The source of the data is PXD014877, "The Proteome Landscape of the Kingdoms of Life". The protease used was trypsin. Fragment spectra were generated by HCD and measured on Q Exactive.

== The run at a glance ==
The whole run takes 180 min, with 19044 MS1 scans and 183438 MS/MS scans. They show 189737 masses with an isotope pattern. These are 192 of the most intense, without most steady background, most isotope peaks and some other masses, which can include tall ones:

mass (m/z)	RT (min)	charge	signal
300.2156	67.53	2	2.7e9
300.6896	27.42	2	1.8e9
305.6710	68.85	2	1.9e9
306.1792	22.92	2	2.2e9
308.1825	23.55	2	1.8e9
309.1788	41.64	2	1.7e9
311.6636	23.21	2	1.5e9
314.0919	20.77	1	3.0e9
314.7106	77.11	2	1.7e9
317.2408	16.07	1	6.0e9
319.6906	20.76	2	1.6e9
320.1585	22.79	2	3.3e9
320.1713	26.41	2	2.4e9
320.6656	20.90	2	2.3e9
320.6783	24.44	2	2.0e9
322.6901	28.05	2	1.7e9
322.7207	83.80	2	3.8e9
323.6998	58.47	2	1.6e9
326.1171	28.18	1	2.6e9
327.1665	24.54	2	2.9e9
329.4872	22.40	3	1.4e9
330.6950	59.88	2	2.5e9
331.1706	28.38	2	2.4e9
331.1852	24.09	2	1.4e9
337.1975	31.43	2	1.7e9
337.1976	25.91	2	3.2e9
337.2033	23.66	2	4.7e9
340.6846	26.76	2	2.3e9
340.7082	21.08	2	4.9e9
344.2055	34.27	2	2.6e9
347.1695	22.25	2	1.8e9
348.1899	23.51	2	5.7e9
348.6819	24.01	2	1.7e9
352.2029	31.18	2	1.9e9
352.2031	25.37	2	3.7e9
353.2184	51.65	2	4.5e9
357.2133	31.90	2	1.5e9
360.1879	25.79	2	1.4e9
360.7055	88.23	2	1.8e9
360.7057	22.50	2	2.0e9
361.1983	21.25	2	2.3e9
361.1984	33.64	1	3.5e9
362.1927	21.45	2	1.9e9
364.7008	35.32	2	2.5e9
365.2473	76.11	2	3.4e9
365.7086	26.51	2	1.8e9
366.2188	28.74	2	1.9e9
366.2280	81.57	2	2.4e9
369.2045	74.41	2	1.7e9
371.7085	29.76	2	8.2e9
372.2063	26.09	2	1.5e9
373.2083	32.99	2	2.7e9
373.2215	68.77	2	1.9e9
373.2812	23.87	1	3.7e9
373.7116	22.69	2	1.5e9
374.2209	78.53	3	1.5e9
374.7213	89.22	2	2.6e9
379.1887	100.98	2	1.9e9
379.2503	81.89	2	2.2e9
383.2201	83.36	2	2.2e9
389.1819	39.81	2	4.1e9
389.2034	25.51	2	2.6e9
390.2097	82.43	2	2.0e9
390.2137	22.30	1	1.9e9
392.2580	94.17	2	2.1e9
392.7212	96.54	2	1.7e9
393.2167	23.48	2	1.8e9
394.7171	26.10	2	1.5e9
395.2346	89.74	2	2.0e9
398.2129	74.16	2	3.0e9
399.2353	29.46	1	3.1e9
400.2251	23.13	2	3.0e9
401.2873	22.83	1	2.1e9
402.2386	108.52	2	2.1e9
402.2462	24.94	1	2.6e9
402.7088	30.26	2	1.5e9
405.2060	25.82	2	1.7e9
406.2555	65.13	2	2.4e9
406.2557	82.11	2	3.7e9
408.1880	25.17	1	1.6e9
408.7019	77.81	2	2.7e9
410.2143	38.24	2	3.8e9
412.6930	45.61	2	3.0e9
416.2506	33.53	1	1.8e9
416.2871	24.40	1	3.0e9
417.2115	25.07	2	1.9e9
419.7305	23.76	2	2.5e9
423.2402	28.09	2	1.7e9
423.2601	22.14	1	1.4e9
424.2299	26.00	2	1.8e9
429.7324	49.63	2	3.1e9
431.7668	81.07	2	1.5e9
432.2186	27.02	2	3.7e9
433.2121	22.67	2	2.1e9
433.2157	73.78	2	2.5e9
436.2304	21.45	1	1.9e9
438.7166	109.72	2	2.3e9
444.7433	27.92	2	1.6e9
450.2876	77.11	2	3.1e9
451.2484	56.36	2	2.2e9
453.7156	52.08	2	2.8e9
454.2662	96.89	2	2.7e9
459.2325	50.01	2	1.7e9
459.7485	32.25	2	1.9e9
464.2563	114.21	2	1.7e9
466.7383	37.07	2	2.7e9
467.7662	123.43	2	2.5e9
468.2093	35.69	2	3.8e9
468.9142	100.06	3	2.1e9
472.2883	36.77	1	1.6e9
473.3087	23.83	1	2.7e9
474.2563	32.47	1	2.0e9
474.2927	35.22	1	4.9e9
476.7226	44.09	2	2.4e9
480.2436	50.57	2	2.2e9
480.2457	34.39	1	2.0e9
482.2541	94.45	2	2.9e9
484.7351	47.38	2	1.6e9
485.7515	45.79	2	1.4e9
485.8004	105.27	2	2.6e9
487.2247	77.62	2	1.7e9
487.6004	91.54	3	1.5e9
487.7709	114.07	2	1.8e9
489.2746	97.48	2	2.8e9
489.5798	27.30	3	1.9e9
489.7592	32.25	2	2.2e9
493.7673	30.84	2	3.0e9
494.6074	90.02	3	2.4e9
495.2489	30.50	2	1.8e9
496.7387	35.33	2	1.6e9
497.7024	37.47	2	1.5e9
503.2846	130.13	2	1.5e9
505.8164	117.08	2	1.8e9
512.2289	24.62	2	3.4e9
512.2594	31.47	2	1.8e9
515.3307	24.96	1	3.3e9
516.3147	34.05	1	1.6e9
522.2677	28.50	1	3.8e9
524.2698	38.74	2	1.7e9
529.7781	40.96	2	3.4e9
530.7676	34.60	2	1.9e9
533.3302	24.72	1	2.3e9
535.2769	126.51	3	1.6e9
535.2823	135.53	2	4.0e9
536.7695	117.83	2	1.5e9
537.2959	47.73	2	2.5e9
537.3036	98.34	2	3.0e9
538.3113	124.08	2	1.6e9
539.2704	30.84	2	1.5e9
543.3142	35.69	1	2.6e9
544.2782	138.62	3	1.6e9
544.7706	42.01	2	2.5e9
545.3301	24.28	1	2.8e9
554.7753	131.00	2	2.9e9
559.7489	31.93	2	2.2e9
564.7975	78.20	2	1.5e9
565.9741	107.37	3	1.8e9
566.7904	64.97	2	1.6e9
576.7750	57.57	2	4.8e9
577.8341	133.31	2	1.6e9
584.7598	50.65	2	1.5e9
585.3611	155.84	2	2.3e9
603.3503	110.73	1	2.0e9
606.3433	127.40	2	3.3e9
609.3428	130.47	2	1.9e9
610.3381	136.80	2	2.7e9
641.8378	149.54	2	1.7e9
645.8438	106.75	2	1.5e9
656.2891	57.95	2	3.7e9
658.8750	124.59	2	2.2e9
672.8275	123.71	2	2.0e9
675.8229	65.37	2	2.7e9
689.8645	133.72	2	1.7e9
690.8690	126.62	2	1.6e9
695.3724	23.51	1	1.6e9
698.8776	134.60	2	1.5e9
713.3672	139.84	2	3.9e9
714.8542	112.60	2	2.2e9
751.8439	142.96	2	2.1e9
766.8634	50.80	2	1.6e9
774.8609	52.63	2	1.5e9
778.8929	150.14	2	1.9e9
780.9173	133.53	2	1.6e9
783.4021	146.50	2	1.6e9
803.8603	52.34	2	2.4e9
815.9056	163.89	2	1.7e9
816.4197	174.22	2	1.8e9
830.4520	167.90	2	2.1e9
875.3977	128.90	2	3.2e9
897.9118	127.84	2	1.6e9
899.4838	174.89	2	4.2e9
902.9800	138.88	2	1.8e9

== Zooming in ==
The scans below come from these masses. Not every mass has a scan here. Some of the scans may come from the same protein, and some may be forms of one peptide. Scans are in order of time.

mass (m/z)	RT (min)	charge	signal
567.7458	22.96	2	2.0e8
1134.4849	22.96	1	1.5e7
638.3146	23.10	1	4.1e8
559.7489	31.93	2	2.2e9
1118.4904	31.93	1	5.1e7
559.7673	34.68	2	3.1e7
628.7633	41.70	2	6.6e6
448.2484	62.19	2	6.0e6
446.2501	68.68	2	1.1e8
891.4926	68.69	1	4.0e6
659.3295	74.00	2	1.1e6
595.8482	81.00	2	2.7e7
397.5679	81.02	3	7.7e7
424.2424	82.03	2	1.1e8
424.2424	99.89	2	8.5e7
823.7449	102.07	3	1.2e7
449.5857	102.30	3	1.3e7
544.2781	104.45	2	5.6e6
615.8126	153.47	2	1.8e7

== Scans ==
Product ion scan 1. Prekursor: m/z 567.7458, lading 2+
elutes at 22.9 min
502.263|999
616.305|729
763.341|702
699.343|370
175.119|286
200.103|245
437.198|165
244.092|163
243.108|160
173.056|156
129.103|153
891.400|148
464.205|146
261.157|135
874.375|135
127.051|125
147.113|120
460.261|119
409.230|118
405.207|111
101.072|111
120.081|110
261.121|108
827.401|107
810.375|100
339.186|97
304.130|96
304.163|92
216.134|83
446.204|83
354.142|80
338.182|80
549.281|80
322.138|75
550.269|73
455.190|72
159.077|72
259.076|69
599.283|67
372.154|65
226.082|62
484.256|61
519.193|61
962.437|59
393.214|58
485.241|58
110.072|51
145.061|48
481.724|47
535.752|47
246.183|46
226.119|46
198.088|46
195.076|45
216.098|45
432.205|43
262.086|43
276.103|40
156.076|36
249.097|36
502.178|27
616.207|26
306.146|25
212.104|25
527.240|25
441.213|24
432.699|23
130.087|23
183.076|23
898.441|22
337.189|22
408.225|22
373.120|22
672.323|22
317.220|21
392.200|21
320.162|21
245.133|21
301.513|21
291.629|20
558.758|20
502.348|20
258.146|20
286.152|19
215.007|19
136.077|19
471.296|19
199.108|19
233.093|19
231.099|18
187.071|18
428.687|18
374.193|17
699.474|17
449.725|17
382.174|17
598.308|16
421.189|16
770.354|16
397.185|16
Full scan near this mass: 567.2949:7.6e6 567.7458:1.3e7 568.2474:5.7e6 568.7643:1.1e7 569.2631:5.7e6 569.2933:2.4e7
Peak annotations:
101.072	Imm-Q
145.061	a(2)
159.077	int DA-CO
173.056	b(2)
175.119	y(1)
187.071	int DA
199.108	int PT
200.103	int AQ
212.104	int NP
216.098	a(3)
226.082	b(3)-H2O
231.099	int TE
244.092	b(3)
262.086	int M[+15.9949]N
276.103	int QM[+15.9949]
286.152	y(2)-H2O
304.163	y(2)
354.142	b(4)-H2O
372.154	b(4)
382.174	y(6)++
405.207	y(3)
437.198	y(7)-H2O++
446.204	y(7)++
449.725	y(8)-CH4SO++
455.190	b(5)-CH4SO
481.724	y(8)++
484.256	y(4)-H2O
485.241	y(4)-NH3
502.263	y(4)
519.193	b(5)
599.283	y(5)-NH3
616.207	b(6)-NH3
616.305	y(5)
699.343	y(6)-CH4SO
763.341	y(6)
827.401	y(7)-CH4SO
874.375	y(7)-NH3
891.400	y(7)
898.441	y(8)-CH4SO
962.437	y(8)
Candidates, best first:
1. GDAQM[+15.9949]NPTER (confident, 99%)

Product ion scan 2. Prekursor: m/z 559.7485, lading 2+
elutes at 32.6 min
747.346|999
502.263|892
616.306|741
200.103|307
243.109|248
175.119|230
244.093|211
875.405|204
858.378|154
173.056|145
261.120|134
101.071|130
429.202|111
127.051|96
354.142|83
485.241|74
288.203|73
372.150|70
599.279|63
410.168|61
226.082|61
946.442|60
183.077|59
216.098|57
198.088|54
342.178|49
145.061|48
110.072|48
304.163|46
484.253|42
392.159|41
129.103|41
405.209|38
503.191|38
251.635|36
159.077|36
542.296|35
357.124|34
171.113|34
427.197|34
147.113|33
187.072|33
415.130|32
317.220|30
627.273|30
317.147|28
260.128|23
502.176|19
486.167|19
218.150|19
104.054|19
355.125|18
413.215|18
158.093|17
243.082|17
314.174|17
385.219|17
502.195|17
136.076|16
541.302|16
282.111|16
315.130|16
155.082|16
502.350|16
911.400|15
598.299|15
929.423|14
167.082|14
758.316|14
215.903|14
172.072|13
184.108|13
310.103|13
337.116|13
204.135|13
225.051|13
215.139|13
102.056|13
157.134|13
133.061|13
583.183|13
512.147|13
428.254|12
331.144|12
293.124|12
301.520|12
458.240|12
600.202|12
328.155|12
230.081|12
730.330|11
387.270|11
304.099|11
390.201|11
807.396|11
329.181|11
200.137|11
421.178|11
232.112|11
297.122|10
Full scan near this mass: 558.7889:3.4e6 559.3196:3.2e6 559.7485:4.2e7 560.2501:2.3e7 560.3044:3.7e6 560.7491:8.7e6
Compared with scan 1, the neutral mass is about 15.99 Da lighter. Shared peaks include that scan's b(2), b(3), b(4), y(1), y(2), y(3), y(4) and y(5). Moved by the same mass: that scan's b(5) to 503.191, y(6) to 747.346, y(7) to 875.405, y(8) to 946.442.
Peak annotations:
101.071	Imm-Q
102.056	Imm-E
104.054	Imm-M
145.061	a(2)
158.093	y(1)-NH3
159.077	int DA-CO
173.056	b(2)
175.119	y(1)
187.072	int DA
200.103	int AQ
216.098	a(3)
226.082	b(3)-H2O
244.093	b(3)
304.163	y(2)
315.130	int DAQ
331.144	int AQM
354.142	b(4)-H2O
355.125	b(4)-NH3
372.150	b(4)
405.209	y(3)
429.202	y(7)-H2O++
484.253	y(4)-H2O
486.167	b(5)-NH3
502.263	y(4)
503.191	b(5)
598.299	y(5)-H2O
599.279	y(5)-NH3
616.306	y(5)
747.346	y(6)
858.378	y(7)-NH3
875.405	y(7)
929.423	y(8)-NH3
946.442	y(8)
Candidates, best first:
1. GDAQMNPTER (confident, 99%)

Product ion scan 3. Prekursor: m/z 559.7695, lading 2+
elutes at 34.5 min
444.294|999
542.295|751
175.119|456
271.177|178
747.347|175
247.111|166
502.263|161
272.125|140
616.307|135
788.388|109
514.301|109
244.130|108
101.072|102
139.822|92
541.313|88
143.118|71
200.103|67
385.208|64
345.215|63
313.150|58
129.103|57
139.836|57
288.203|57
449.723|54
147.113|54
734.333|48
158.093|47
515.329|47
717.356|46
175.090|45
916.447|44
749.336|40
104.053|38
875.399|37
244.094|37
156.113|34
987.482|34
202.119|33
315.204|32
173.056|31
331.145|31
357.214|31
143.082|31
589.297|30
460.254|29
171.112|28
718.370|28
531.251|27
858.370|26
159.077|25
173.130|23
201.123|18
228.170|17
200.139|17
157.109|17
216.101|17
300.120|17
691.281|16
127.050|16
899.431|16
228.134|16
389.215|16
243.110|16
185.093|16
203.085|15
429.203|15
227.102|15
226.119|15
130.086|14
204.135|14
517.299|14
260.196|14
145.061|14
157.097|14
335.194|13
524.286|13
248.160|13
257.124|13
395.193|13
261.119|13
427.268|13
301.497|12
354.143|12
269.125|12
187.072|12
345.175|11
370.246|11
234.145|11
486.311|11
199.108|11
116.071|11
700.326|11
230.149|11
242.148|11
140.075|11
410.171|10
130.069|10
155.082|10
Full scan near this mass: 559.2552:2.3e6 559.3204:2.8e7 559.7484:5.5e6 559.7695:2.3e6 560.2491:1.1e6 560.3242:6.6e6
Peak annotations:
101.072	Imm-Q
104.053	Imm-M
157.109	y(1)-H2O
158.093	y(1)-NH3
175.090	a(2)
175.119	y(1)
203.085	b(2)
331.145	b(3)
389.215	y(3)
449.723	y(8)-H2O++
460.254	y(4)
589.297	y(5)
700.326	y(6)-NH3
717.356	y(6)
788.388	y(7)
899.431	y(8)-NH3
916.447	y(8)
987.482	y(9)
Candidates, best first:
1. MAQAQEAVDR (fairly confident, 90%)

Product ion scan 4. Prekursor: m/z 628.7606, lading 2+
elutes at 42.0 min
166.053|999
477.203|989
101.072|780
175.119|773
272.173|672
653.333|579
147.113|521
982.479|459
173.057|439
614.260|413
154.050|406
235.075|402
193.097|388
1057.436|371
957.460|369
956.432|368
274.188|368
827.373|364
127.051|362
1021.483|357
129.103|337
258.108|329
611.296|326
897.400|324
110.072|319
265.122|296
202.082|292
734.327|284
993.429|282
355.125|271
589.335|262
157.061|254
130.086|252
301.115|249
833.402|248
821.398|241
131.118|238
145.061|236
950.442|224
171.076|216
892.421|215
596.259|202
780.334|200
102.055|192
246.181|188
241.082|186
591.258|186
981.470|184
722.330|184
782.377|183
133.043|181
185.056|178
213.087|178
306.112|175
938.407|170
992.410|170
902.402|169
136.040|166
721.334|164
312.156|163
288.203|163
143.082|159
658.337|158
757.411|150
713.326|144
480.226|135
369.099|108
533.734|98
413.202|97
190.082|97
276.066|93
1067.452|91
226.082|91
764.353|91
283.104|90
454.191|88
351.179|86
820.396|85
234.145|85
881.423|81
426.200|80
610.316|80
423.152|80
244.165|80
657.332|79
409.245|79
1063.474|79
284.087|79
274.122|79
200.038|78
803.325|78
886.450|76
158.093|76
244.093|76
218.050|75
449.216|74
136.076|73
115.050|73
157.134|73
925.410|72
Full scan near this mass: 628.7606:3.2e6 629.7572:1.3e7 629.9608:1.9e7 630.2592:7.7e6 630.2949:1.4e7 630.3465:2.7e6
Peak annotations:
101.072	Imm-Q
102.055	Imm-E
110.072	Imm-H
145.061	a(2)
166.053	y(1)
173.057	b(2)
265.122	y(2)
283.104	b(3)-H2O
284.087	b(3)-NH3
301.115	b(3)
312.156	int PDV
351.179	int NVH
413.202	y(4)-CH4SO
449.216	int VHPD
477.203	y(4)
533.734	y(9)-H2O++
614.260	y(5)
713.326	y(6)
780.334	b(7)
827.373	y(7)
892.421	y(8)-CH4SO
938.407	y(8)-H2O
992.410	b(9)
1067.452	y(9)-NH3
Candidates, best first:
1. GDQENVHPDVM[+15.9949] (fairly confident, 90%)

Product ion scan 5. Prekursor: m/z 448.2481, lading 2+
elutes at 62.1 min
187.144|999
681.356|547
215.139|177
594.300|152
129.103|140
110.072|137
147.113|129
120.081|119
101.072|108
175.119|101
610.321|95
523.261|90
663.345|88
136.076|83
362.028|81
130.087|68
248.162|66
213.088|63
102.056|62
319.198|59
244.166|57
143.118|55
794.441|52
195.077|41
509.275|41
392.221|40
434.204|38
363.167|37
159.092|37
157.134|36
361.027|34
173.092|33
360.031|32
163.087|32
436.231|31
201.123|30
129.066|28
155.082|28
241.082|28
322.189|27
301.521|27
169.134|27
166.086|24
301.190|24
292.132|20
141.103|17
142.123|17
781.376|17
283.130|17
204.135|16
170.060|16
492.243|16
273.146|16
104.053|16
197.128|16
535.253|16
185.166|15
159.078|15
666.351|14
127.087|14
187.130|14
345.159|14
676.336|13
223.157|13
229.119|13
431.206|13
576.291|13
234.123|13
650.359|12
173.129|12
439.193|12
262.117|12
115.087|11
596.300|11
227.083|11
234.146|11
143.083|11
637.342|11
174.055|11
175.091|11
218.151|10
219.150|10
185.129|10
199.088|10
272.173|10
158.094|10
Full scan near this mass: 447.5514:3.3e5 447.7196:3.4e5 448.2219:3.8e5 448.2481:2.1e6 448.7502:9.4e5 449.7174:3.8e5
Peak annotations:
129.103	y(1)-H2O
130.087	y(1)-NH3
147.113	y(1)
155.082	int AT-H2O
157.134	int LA-CO
159.092	Imm-W
173.092	int AT
185.129	int LA
187.144	a(2)
197.128	b(2)-H2O
215.139	b(2)
234.123	int W[+3.9949]A-CO
248.162	y(2)
262.117	int W[+3.9949]A
292.132	int TW[+3.9949]
301.190	y(3)-H2O
319.198	y(3)
345.159	int ATW[+3.9949]-H2O
363.167	int ATW[+3.9949]
434.204	int ATW[+3.9949]A
492.243	y(4)-NH3
509.275	y(4)
610.321	y(5)
663.345	y(6)-H2O
681.356	y(6)
794.441	y(7)
Candidates, best first:
1. TLATW[+3.9949]ATK (fairly confident, 90%)

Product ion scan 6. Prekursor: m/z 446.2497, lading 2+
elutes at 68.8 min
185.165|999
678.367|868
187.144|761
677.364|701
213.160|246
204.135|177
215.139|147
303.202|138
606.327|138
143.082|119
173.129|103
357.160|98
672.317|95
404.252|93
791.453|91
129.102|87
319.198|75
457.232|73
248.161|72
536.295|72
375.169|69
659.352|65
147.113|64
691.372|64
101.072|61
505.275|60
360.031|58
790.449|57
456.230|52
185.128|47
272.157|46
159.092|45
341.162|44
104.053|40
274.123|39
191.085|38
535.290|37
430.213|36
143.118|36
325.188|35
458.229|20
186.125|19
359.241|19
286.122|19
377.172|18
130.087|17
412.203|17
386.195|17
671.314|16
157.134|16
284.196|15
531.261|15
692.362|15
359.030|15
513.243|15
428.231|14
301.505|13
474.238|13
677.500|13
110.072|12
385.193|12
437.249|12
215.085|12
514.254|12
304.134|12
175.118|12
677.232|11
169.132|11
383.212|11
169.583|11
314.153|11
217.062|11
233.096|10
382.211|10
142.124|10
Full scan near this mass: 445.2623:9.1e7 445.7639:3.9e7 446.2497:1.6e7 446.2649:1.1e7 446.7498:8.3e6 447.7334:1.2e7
Compared with scan 5, this peptide measures about 4.00 Da lighter. Recurring here: that scan's b(2), y(1), y(2) and y(3). Moved by the same mass: scan 5's y(4) to 505.275, y(5) to 606.327, y(6) to 677.364, y(7) to 790.449.
Peak annotations:
129.102	y(1)-H2O
130.087	y(1)-NH3
147.113	y(1)
159.092	Imm-W
187.144	a(2)
215.139	b(2)
248.161	y(2)
319.198	y(3)
430.213	int ATWA
437.249	p-H2O++
505.275	y(4)
606.327	y(5)
659.352	y(6)-H2O
677.364	y(6)
790.449	y(7)
Candidates, best first:
1. TLATWATK (confident, 99%)
Likely also present: VIAAMTVGK (2+, m/z 445.26): y(2) 204.135, b(2) 213.160, b(3) 284.196, y(3) 303.202, y(4) 404.252, y(5) 535.290

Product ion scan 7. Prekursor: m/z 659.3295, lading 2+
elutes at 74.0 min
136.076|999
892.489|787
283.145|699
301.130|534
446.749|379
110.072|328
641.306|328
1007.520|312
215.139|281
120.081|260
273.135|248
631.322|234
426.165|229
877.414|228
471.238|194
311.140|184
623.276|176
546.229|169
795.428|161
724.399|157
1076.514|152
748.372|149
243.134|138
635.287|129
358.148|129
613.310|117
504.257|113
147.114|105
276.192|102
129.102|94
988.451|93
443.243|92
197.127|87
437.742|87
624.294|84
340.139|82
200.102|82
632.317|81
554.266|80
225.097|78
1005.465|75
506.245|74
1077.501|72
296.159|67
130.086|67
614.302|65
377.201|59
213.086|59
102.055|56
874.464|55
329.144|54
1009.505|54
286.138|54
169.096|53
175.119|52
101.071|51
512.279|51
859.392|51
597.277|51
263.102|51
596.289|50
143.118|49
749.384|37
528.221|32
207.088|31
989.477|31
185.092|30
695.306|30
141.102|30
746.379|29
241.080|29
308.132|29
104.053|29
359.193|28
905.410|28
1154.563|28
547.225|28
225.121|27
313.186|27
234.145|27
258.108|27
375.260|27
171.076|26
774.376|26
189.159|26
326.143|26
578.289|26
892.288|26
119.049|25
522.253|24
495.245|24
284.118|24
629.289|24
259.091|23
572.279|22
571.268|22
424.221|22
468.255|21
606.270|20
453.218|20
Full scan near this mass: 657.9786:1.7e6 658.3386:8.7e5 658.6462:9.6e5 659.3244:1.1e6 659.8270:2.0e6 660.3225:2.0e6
Peak annotations:
120.081	Imm-F
129.102	y(1)-H2O
130.086	y(1)-NH3
136.076	Imm-Y
141.102	int PA-CO
147.114	y(1)
169.096	int PA
185.092	int DP-CO
213.086	int DP
234.145	y(2)
263.102	int FD
283.145	a(2)
311.140	b(2)
426.165	b(3)
437.742	y(8)-H2O++
446.749	y(8)++
504.257	y(9)++
512.279	int PATGK[+57.0215]
695.306	b(6)
724.399	y(6)
795.428	y(7)
874.464	y(8)-H2O
892.489	y(8)
1007.520	y(9)
1154.563	y(10)
Candidates, best first:
1. YFDPATGK[+57.0215]FSK (leaning, 70%)

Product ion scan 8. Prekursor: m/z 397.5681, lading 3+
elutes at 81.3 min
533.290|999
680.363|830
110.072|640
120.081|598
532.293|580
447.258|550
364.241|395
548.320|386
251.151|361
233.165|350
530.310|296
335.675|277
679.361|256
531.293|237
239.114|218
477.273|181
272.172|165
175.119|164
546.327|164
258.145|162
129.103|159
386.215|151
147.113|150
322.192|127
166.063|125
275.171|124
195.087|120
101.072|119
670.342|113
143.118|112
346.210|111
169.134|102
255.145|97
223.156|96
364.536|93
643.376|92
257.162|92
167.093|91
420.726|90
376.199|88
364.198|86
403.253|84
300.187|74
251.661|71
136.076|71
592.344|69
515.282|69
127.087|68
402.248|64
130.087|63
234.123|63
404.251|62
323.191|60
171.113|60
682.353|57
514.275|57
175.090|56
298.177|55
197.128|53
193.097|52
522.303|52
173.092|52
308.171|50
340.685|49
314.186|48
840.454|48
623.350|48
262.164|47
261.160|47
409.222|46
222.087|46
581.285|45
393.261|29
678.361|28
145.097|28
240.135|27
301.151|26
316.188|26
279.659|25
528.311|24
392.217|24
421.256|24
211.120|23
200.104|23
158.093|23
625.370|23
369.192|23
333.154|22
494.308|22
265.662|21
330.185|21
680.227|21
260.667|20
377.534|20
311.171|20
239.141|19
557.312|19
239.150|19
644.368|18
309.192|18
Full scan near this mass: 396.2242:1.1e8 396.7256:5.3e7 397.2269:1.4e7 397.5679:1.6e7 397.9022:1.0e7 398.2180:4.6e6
Peak annotations:
101.072	Imm-Q
110.072	Imm-H
129.103	y(1)-H2O
130.087	y(1)-NH3
147.113	y(1)
223.156	a(2)
251.151	b(2)
257.162	y(2)-H2O
258.145	y(2)-NH3
275.171	y(2)
298.177	int LPS
301.151	int TAQ
314.186	b(6)-H2O++
322.192	y(6)++
323.191	b(6)++
346.210	y(3)
447.258	y(4)
528.311	y(5)-H2O
530.310	b(5)-H2O
546.327	y(5)
548.320	b(5)
625.370	y(6)-H2O
643.376	y(6)
Candidates, best first:
1. IHLPSPVTAQK (confident, 99%)

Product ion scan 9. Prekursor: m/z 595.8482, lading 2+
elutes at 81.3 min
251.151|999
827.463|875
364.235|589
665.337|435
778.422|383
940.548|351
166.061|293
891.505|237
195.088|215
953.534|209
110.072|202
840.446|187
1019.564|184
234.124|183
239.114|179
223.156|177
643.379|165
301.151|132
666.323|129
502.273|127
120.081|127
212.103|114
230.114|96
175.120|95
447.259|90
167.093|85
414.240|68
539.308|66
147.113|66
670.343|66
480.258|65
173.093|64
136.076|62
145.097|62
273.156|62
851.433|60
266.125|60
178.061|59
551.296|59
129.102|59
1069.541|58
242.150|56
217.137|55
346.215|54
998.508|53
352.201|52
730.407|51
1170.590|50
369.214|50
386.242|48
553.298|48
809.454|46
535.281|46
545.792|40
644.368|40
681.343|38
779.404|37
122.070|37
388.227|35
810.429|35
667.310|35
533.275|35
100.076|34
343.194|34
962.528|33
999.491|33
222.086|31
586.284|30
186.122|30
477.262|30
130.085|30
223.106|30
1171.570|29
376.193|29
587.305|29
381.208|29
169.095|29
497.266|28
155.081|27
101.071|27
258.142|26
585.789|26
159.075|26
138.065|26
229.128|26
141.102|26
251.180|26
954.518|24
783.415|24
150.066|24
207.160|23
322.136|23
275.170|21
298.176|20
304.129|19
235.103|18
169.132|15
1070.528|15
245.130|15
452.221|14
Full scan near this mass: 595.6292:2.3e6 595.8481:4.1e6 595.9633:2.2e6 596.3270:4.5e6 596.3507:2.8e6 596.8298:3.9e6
Same neutral mass as scan 8, in a different charge state and at about the same time. Shared peaks include scan 8's b(2), y(1), y(2), y(4) and y(6).
Peak annotations:
101.071	Imm-Q
110.072	Imm-H
129.102	y(1)-H2O
130.085	y(1)-NH3
145.097	int TA-CO
147.113	y(1)
155.081	int TA-H2O
173.093	int TA
223.156	a(2)
251.151	b(2)
258.142	y(2)-NH3
275.170	y(2)
298.176	int LPS
301.151	int TAQ
364.235	b(3)
369.214	int PVTA
414.240	y(8)++
447.259	y(4)
539.308	y(10)++
553.298	int PSPVTA
643.379	y(6)
730.407	y(7)
809.454	y(8)-H2O
827.463	y(8)
940.548	y(9)
Candidates, best first:
1. IHLPSPVTAQK (confident, 99%)

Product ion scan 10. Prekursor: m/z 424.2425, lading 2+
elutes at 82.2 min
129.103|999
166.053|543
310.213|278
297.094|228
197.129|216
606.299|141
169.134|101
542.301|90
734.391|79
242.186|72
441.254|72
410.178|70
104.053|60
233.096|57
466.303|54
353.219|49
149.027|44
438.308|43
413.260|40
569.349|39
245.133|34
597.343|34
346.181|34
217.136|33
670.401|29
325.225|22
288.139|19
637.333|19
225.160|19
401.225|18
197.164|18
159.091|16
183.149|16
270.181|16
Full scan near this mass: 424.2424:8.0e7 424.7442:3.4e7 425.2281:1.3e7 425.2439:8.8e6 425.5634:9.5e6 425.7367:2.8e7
Peak annotations:
104.053	Imm-M
166.053	y(1)
225.160	b(2)-NH3
233.096	y(2)-CH4SO
242.186	b(2)
297.094	y(2)
310.213	int PVL
325.225	int KPV
346.181	y(3)-CH4SO
410.178	y(3)
438.308	b(4)
441.254	int PVLM
542.301	y(5)-CH4SO
606.299	y(5)
670.401	y(6)-CH4SO
734.391	y(6)
Candidates, best first:
1. IKPVLMM[+15.9949] (confident, 99%)

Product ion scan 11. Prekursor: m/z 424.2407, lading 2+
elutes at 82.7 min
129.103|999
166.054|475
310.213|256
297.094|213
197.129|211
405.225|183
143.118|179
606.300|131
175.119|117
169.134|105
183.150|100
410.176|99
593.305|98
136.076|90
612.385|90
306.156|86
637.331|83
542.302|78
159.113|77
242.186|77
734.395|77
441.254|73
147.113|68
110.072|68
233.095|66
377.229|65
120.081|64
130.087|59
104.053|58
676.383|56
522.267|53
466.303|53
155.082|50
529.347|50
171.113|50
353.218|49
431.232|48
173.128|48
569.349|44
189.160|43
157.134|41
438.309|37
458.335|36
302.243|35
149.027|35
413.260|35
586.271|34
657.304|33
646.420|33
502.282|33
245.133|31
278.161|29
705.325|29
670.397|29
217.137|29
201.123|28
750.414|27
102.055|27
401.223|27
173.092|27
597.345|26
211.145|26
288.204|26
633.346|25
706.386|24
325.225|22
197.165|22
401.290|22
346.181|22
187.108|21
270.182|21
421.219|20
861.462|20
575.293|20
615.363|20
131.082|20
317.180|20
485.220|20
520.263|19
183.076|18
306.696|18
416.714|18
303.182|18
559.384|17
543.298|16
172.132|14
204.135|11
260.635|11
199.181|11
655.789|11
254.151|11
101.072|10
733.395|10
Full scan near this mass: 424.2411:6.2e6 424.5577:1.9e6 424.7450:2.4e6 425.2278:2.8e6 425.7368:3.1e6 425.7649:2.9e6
The same precursor as scan 10. The peaks in common include that scan's b(2), b(4), y(1), y(2), y(3), y(5) and y(6).
Peak annotations:
102.055	y(1)-CH4SO
104.053	Imm-M
166.054	y(1)
211.145	b(4)-NH3++
233.095	y(2)-CH4SO
242.186	b(2)
297.094	y(2)
346.181	y(3)-CH4SO
410.176	y(3)
438.309	b(4)
542.302	y(5)-CH4SO
606.300	y(5)
670.397	y(6)-CH4SO
734.395	y(6)
Candidates, best first:
1. IKPVLMM[+15.9949] (confident, 98%)

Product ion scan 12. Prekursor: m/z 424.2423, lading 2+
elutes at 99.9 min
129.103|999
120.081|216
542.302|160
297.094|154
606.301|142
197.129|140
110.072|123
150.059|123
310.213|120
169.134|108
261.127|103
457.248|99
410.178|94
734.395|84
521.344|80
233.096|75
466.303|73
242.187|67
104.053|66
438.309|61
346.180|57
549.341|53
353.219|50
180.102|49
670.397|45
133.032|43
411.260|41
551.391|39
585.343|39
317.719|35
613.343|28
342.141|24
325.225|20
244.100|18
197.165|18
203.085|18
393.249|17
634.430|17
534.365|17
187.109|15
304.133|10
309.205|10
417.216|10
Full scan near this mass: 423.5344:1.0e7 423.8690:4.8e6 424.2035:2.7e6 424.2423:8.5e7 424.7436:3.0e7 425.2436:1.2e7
The same precursor as scan 10, but 18 min later. A modification may sit on another residue here, which would move the fragments between the two sites. The peaks in common include scan 10's b(2), b(4), y(2), y(3), y(5) and y(6).
Peak annotations:
104.053	Imm-M
150.059	y(1)
233.096	y(2)-CH4SO
242.187	b(2)
297.094	y(2)
310.213	int PVL
325.225	int KPV
346.180	y(3)-CH4SO
410.178	y(3)
438.309	b(4)
457.248	int PVLM[+15.9949]
534.365	b(5)-NH3
542.302	y(5)-CH4SO
551.391	b(5)
606.301	y(5)
634.430	b(6)-CH4SO
670.397	y(6)-CH4SO
734.395	y(6)
Candidates, best first:
1. IKPVLM[+15.9949]M (confident, 98%)

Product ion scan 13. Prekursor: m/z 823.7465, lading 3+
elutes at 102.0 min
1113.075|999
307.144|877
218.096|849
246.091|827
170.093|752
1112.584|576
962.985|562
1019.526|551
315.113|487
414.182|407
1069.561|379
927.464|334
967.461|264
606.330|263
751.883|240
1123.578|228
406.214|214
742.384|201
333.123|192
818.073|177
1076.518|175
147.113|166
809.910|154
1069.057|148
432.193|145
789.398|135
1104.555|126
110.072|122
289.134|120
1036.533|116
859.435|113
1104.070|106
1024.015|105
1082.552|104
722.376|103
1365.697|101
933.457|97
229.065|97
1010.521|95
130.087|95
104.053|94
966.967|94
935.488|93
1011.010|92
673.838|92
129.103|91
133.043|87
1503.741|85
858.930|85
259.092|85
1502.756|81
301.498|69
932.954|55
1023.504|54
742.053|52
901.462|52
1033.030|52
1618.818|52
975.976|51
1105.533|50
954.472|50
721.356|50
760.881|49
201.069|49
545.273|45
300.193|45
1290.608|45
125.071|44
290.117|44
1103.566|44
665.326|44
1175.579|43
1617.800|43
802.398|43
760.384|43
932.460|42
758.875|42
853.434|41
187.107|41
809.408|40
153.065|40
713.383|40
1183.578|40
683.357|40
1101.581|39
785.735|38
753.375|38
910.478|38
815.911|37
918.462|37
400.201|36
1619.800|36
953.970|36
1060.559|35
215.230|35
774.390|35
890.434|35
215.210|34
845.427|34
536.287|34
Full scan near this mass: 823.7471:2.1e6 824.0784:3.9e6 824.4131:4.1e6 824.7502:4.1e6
Peak annotations:
104.053	Imm-M
110.072	Imm-H
129.103	y(1)-H2O
130.087	y(1)-NH3
133.043	Imm-C(cam)
147.113	y(1)
187.107	int SV
218.096	a(2)
229.065	b(2)-NH3
246.091	b(2)
289.134	y(2)-H2O
290.117	y(2)-NH3
300.193	int SVI
307.144	y(2)
315.113	b(3)-H2O
333.123	b(3)
406.214	y(3)
414.182	b(4)-H2O
432.193	b(4)
545.273	b(5)
606.330	y(5)
665.326	b(12)-NH3++
673.838	b(12)++
683.357	y(12)++
721.356	y(6)
742.053	y(20)+++
751.883	y(13)++
753.375	b(7)
758.875	b(14)-H2O++
785.735	y(21)+++
809.408	y(14)++
815.911	b(15)-NH3++
818.073	p-NH3+++
858.930	y(15)++
859.435	y(15)++ iso1
918.462	y(8)-NH3
927.464	y(16)++
932.460	b(17)++
932.954	b(17)++ iso1
933.457	b(17)++ iso2
935.488	y(8)
953.970	y(17)-H2O++
954.472	y(17)-NH3++
962.985	y(17)++
966.967	b(18)-H2O++
967.461	b(9)
975.976	b(18)++
1010.521	y(18)-H2O++
1011.010	y(18)-NH3++
1019.526	y(18)++
1023.504	b(19)-H2O++
1024.015	b(19)-NH3++
1036.533	y(9)
1060.559	y(19)-NH3++
1069.057	y(19)++
1103.566	y(20)-H2O++
1104.070	y(20)-NH3++
1112.584	y(20)++
1123.578	y(10)
1365.697	y(12)
1502.756	y(13)
1617.800	y(14)
Candidates, best first:
1. NMSVIAHVDHGK[+57.0215]STLTDSLVC[+57.0215]K (leaning, 70%)

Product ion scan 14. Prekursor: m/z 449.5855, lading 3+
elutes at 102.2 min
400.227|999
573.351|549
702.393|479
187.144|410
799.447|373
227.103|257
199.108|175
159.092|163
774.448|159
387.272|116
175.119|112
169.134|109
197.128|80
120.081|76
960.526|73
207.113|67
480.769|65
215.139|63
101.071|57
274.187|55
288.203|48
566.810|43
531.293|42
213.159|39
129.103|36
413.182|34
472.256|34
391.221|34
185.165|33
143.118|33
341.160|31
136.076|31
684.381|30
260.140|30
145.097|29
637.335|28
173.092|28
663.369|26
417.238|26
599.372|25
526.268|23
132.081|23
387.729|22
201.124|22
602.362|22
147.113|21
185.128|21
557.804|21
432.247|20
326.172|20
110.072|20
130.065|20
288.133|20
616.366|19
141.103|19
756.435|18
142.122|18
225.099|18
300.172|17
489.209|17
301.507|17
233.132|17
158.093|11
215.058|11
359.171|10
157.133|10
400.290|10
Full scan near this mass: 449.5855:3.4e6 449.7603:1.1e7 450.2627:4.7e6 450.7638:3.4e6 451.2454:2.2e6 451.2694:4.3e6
Against scan 6, the neutral mass is about 455.25 Da heavier. Recurring here: that scan's b(2). Shifted by that mass: that scan's y(1) to 602.362 (y(4) here), y(3) to 774.448 (y(6) here), y(4) to 960.526 (y(7) here).
Peak annotations:
158.093	y(1)-NH3
159.092	Imm-W
175.119	y(1)
187.144	a(2)
197.128	b(2)-H2O
215.139	b(2)
288.203	y(2)
341.160	int ATW-H2O
359.171	int ATW
387.729	y(6)++
472.256	y(7)-NH3++
480.769	y(7)++
531.293	y(8)++
557.804	y(9)-H2O++
566.810	y(9)++
602.362	y(4)
756.435	y(6)-H2O
774.448	y(6)
960.526	y(7)
Candidates, best first:
1. TLATWATK[+57.0215]ELR (leaning, 75%)

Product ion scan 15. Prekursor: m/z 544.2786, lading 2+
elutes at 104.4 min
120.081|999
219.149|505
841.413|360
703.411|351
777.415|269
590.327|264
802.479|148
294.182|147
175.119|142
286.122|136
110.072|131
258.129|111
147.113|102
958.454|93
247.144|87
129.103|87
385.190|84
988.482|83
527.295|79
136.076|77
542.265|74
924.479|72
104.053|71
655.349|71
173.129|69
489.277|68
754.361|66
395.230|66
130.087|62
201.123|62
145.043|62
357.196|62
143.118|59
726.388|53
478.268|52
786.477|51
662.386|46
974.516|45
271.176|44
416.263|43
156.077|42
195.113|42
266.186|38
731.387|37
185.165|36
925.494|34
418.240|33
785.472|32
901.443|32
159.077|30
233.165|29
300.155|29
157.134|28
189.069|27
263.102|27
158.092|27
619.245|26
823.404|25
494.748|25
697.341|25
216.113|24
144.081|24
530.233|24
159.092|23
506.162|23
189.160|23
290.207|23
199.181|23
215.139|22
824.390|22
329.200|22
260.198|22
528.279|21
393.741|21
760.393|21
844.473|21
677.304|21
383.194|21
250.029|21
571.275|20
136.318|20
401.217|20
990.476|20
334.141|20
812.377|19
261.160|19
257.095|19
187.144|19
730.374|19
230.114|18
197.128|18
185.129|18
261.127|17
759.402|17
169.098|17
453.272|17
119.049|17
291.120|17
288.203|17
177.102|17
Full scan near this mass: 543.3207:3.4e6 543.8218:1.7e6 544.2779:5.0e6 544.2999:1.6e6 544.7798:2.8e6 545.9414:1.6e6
Peak annotations:
104.053	Imm-M
120.081	Imm-F
129.103	y(1)-H2O
130.087	y(1)-NH3
147.113	y(1)
157.134	int AI-CO
185.129	int AI
219.149	a(2)
247.144	b(2)
261.127	int IM[+15.9949]
263.102	int FD
294.182	y(2)
300.155	int DAI
334.141	int FDA
395.230	y(3)
478.268	y(4)-CH4SO
494.748	y(8)++
528.279	b(5)-H2O
542.265	y(4)
655.349	y(5)
662.386	y(6)-CH4SO
726.388	y(6)
730.374	b(7)-CH4SO
777.415	y(7)-CH4SO
823.404	y(7)-H2O
824.390	y(7)-NH3
841.413	y(7)
924.479	y(8)-CH4SO
988.482	y(8)
Candidates, best first:
1. VFDAIM[+15.9949]TFK (confident, 99%)

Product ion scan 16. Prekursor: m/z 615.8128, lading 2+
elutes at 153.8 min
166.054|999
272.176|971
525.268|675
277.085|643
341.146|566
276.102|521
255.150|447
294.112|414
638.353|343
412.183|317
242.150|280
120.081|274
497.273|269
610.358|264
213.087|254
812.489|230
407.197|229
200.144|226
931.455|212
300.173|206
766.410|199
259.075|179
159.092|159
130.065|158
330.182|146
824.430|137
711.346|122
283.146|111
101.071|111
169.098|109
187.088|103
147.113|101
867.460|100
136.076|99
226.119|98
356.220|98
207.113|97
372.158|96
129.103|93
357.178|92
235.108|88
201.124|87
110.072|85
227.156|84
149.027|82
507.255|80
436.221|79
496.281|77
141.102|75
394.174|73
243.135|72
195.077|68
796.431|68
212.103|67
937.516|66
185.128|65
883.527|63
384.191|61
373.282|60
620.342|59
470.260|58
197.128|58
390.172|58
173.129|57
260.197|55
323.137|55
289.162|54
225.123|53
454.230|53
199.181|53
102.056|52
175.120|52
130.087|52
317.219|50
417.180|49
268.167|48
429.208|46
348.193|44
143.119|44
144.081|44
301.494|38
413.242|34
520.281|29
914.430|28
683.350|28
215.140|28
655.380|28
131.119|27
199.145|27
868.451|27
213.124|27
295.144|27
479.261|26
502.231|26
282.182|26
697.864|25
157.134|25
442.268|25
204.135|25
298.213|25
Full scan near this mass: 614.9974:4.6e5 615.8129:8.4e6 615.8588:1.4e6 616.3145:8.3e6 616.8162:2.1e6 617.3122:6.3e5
Peak annotations:
101.071	Imm-Q
102.056	y(1)-CH4SO
159.092	Imm-W
166.054	y(1)
226.119	int PAG
272.176	a(2)
276.102	y(2)-H2O
277.085	y(2)-NH3
282.182	int LPA
294.112	y(2)
298.213	int ALL
300.173	b(2)
341.146	int PAGD
357.178	int GDAL
390.172	y(3)-NH3
407.197	y(3)
412.183	int PAGDA
413.242	int DALL
520.281	y(4)
525.268	int PAGDAL
683.350	a(7)
711.346	b(7)
796.431	a(8)
824.430	b(8)
867.460	y(9)-CH4SO
914.430	y(9)-NH3
931.455	y(9)
937.516	b(9)
Candidates, best first:
1. WLPAGDALLQM[+15.9949] (confident, 99%)

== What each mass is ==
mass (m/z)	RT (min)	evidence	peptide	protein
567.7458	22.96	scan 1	GDAQM[+15.9949]NPTER	EEF2
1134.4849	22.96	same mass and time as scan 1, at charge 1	GDAQM[+15.9949]NPTER	EEF2
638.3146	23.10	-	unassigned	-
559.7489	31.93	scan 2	GDAQMNPTER	EEF2
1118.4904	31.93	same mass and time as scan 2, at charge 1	GDAQMNPTER	EEF2
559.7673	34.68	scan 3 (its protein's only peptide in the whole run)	MAQAQEAVDR	APBA3 (rests on one peptide)
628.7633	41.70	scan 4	GDQENVHPDVM[+15.9949]	KPNB1
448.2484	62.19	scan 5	TLATW[+3.9949]ATK	KPNB1
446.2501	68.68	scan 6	TLATWATK	KPNB1
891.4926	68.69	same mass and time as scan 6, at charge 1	TLATWATK	KPNB1
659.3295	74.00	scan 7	YFDPATGK[+57.0215]FSK (uncertain)	EEF2, if the peptide is right
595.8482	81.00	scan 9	IHLPSPVTAQK	EEF2 (or a close relative)
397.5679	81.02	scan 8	IHLPSPVTAQK	EEF2 (or a close relative)
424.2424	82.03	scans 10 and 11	IKPVLMM[+15.9949]	EEF2 (or a close relative)
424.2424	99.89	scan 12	IKPVLM[+15.9949]M	EEF2 (or a close relative)
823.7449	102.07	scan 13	NMSVIAHVDHGK[+57.0215]STLTDSLVC[+57.0215]K (uncertain)	EEF2, if the peptide is right
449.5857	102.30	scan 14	TLATWATK[+57.0215]ELR (uncertain)	KPNB1, if the peptide is right
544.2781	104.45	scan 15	VFDAIM[+15.9949]TFK	EEF2
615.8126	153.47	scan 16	WLPAGDALLQM[+15.9949]	EEF2

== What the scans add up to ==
- Scans 1, 2, 8, 9, 10, 11, 12, 15 and 16: 5 peptides of Elongation factor 2 (EEF2, Q90705). These scans cover residues 151-157, 240-249, 300-308, 343-353 and 356-366 of its 858 residues. 2 of the peptides could also come from a close relative. Scans 7 and 13 may belong here too.
- Scans 4, 5 and 6: 2 peptides of Karyopherin subunit beta 1 (KPNB1, A0A8V0ZYK5). These scans cover residues 778-788 and 860-867 of its 877 residues. Scan 14 may belong here too.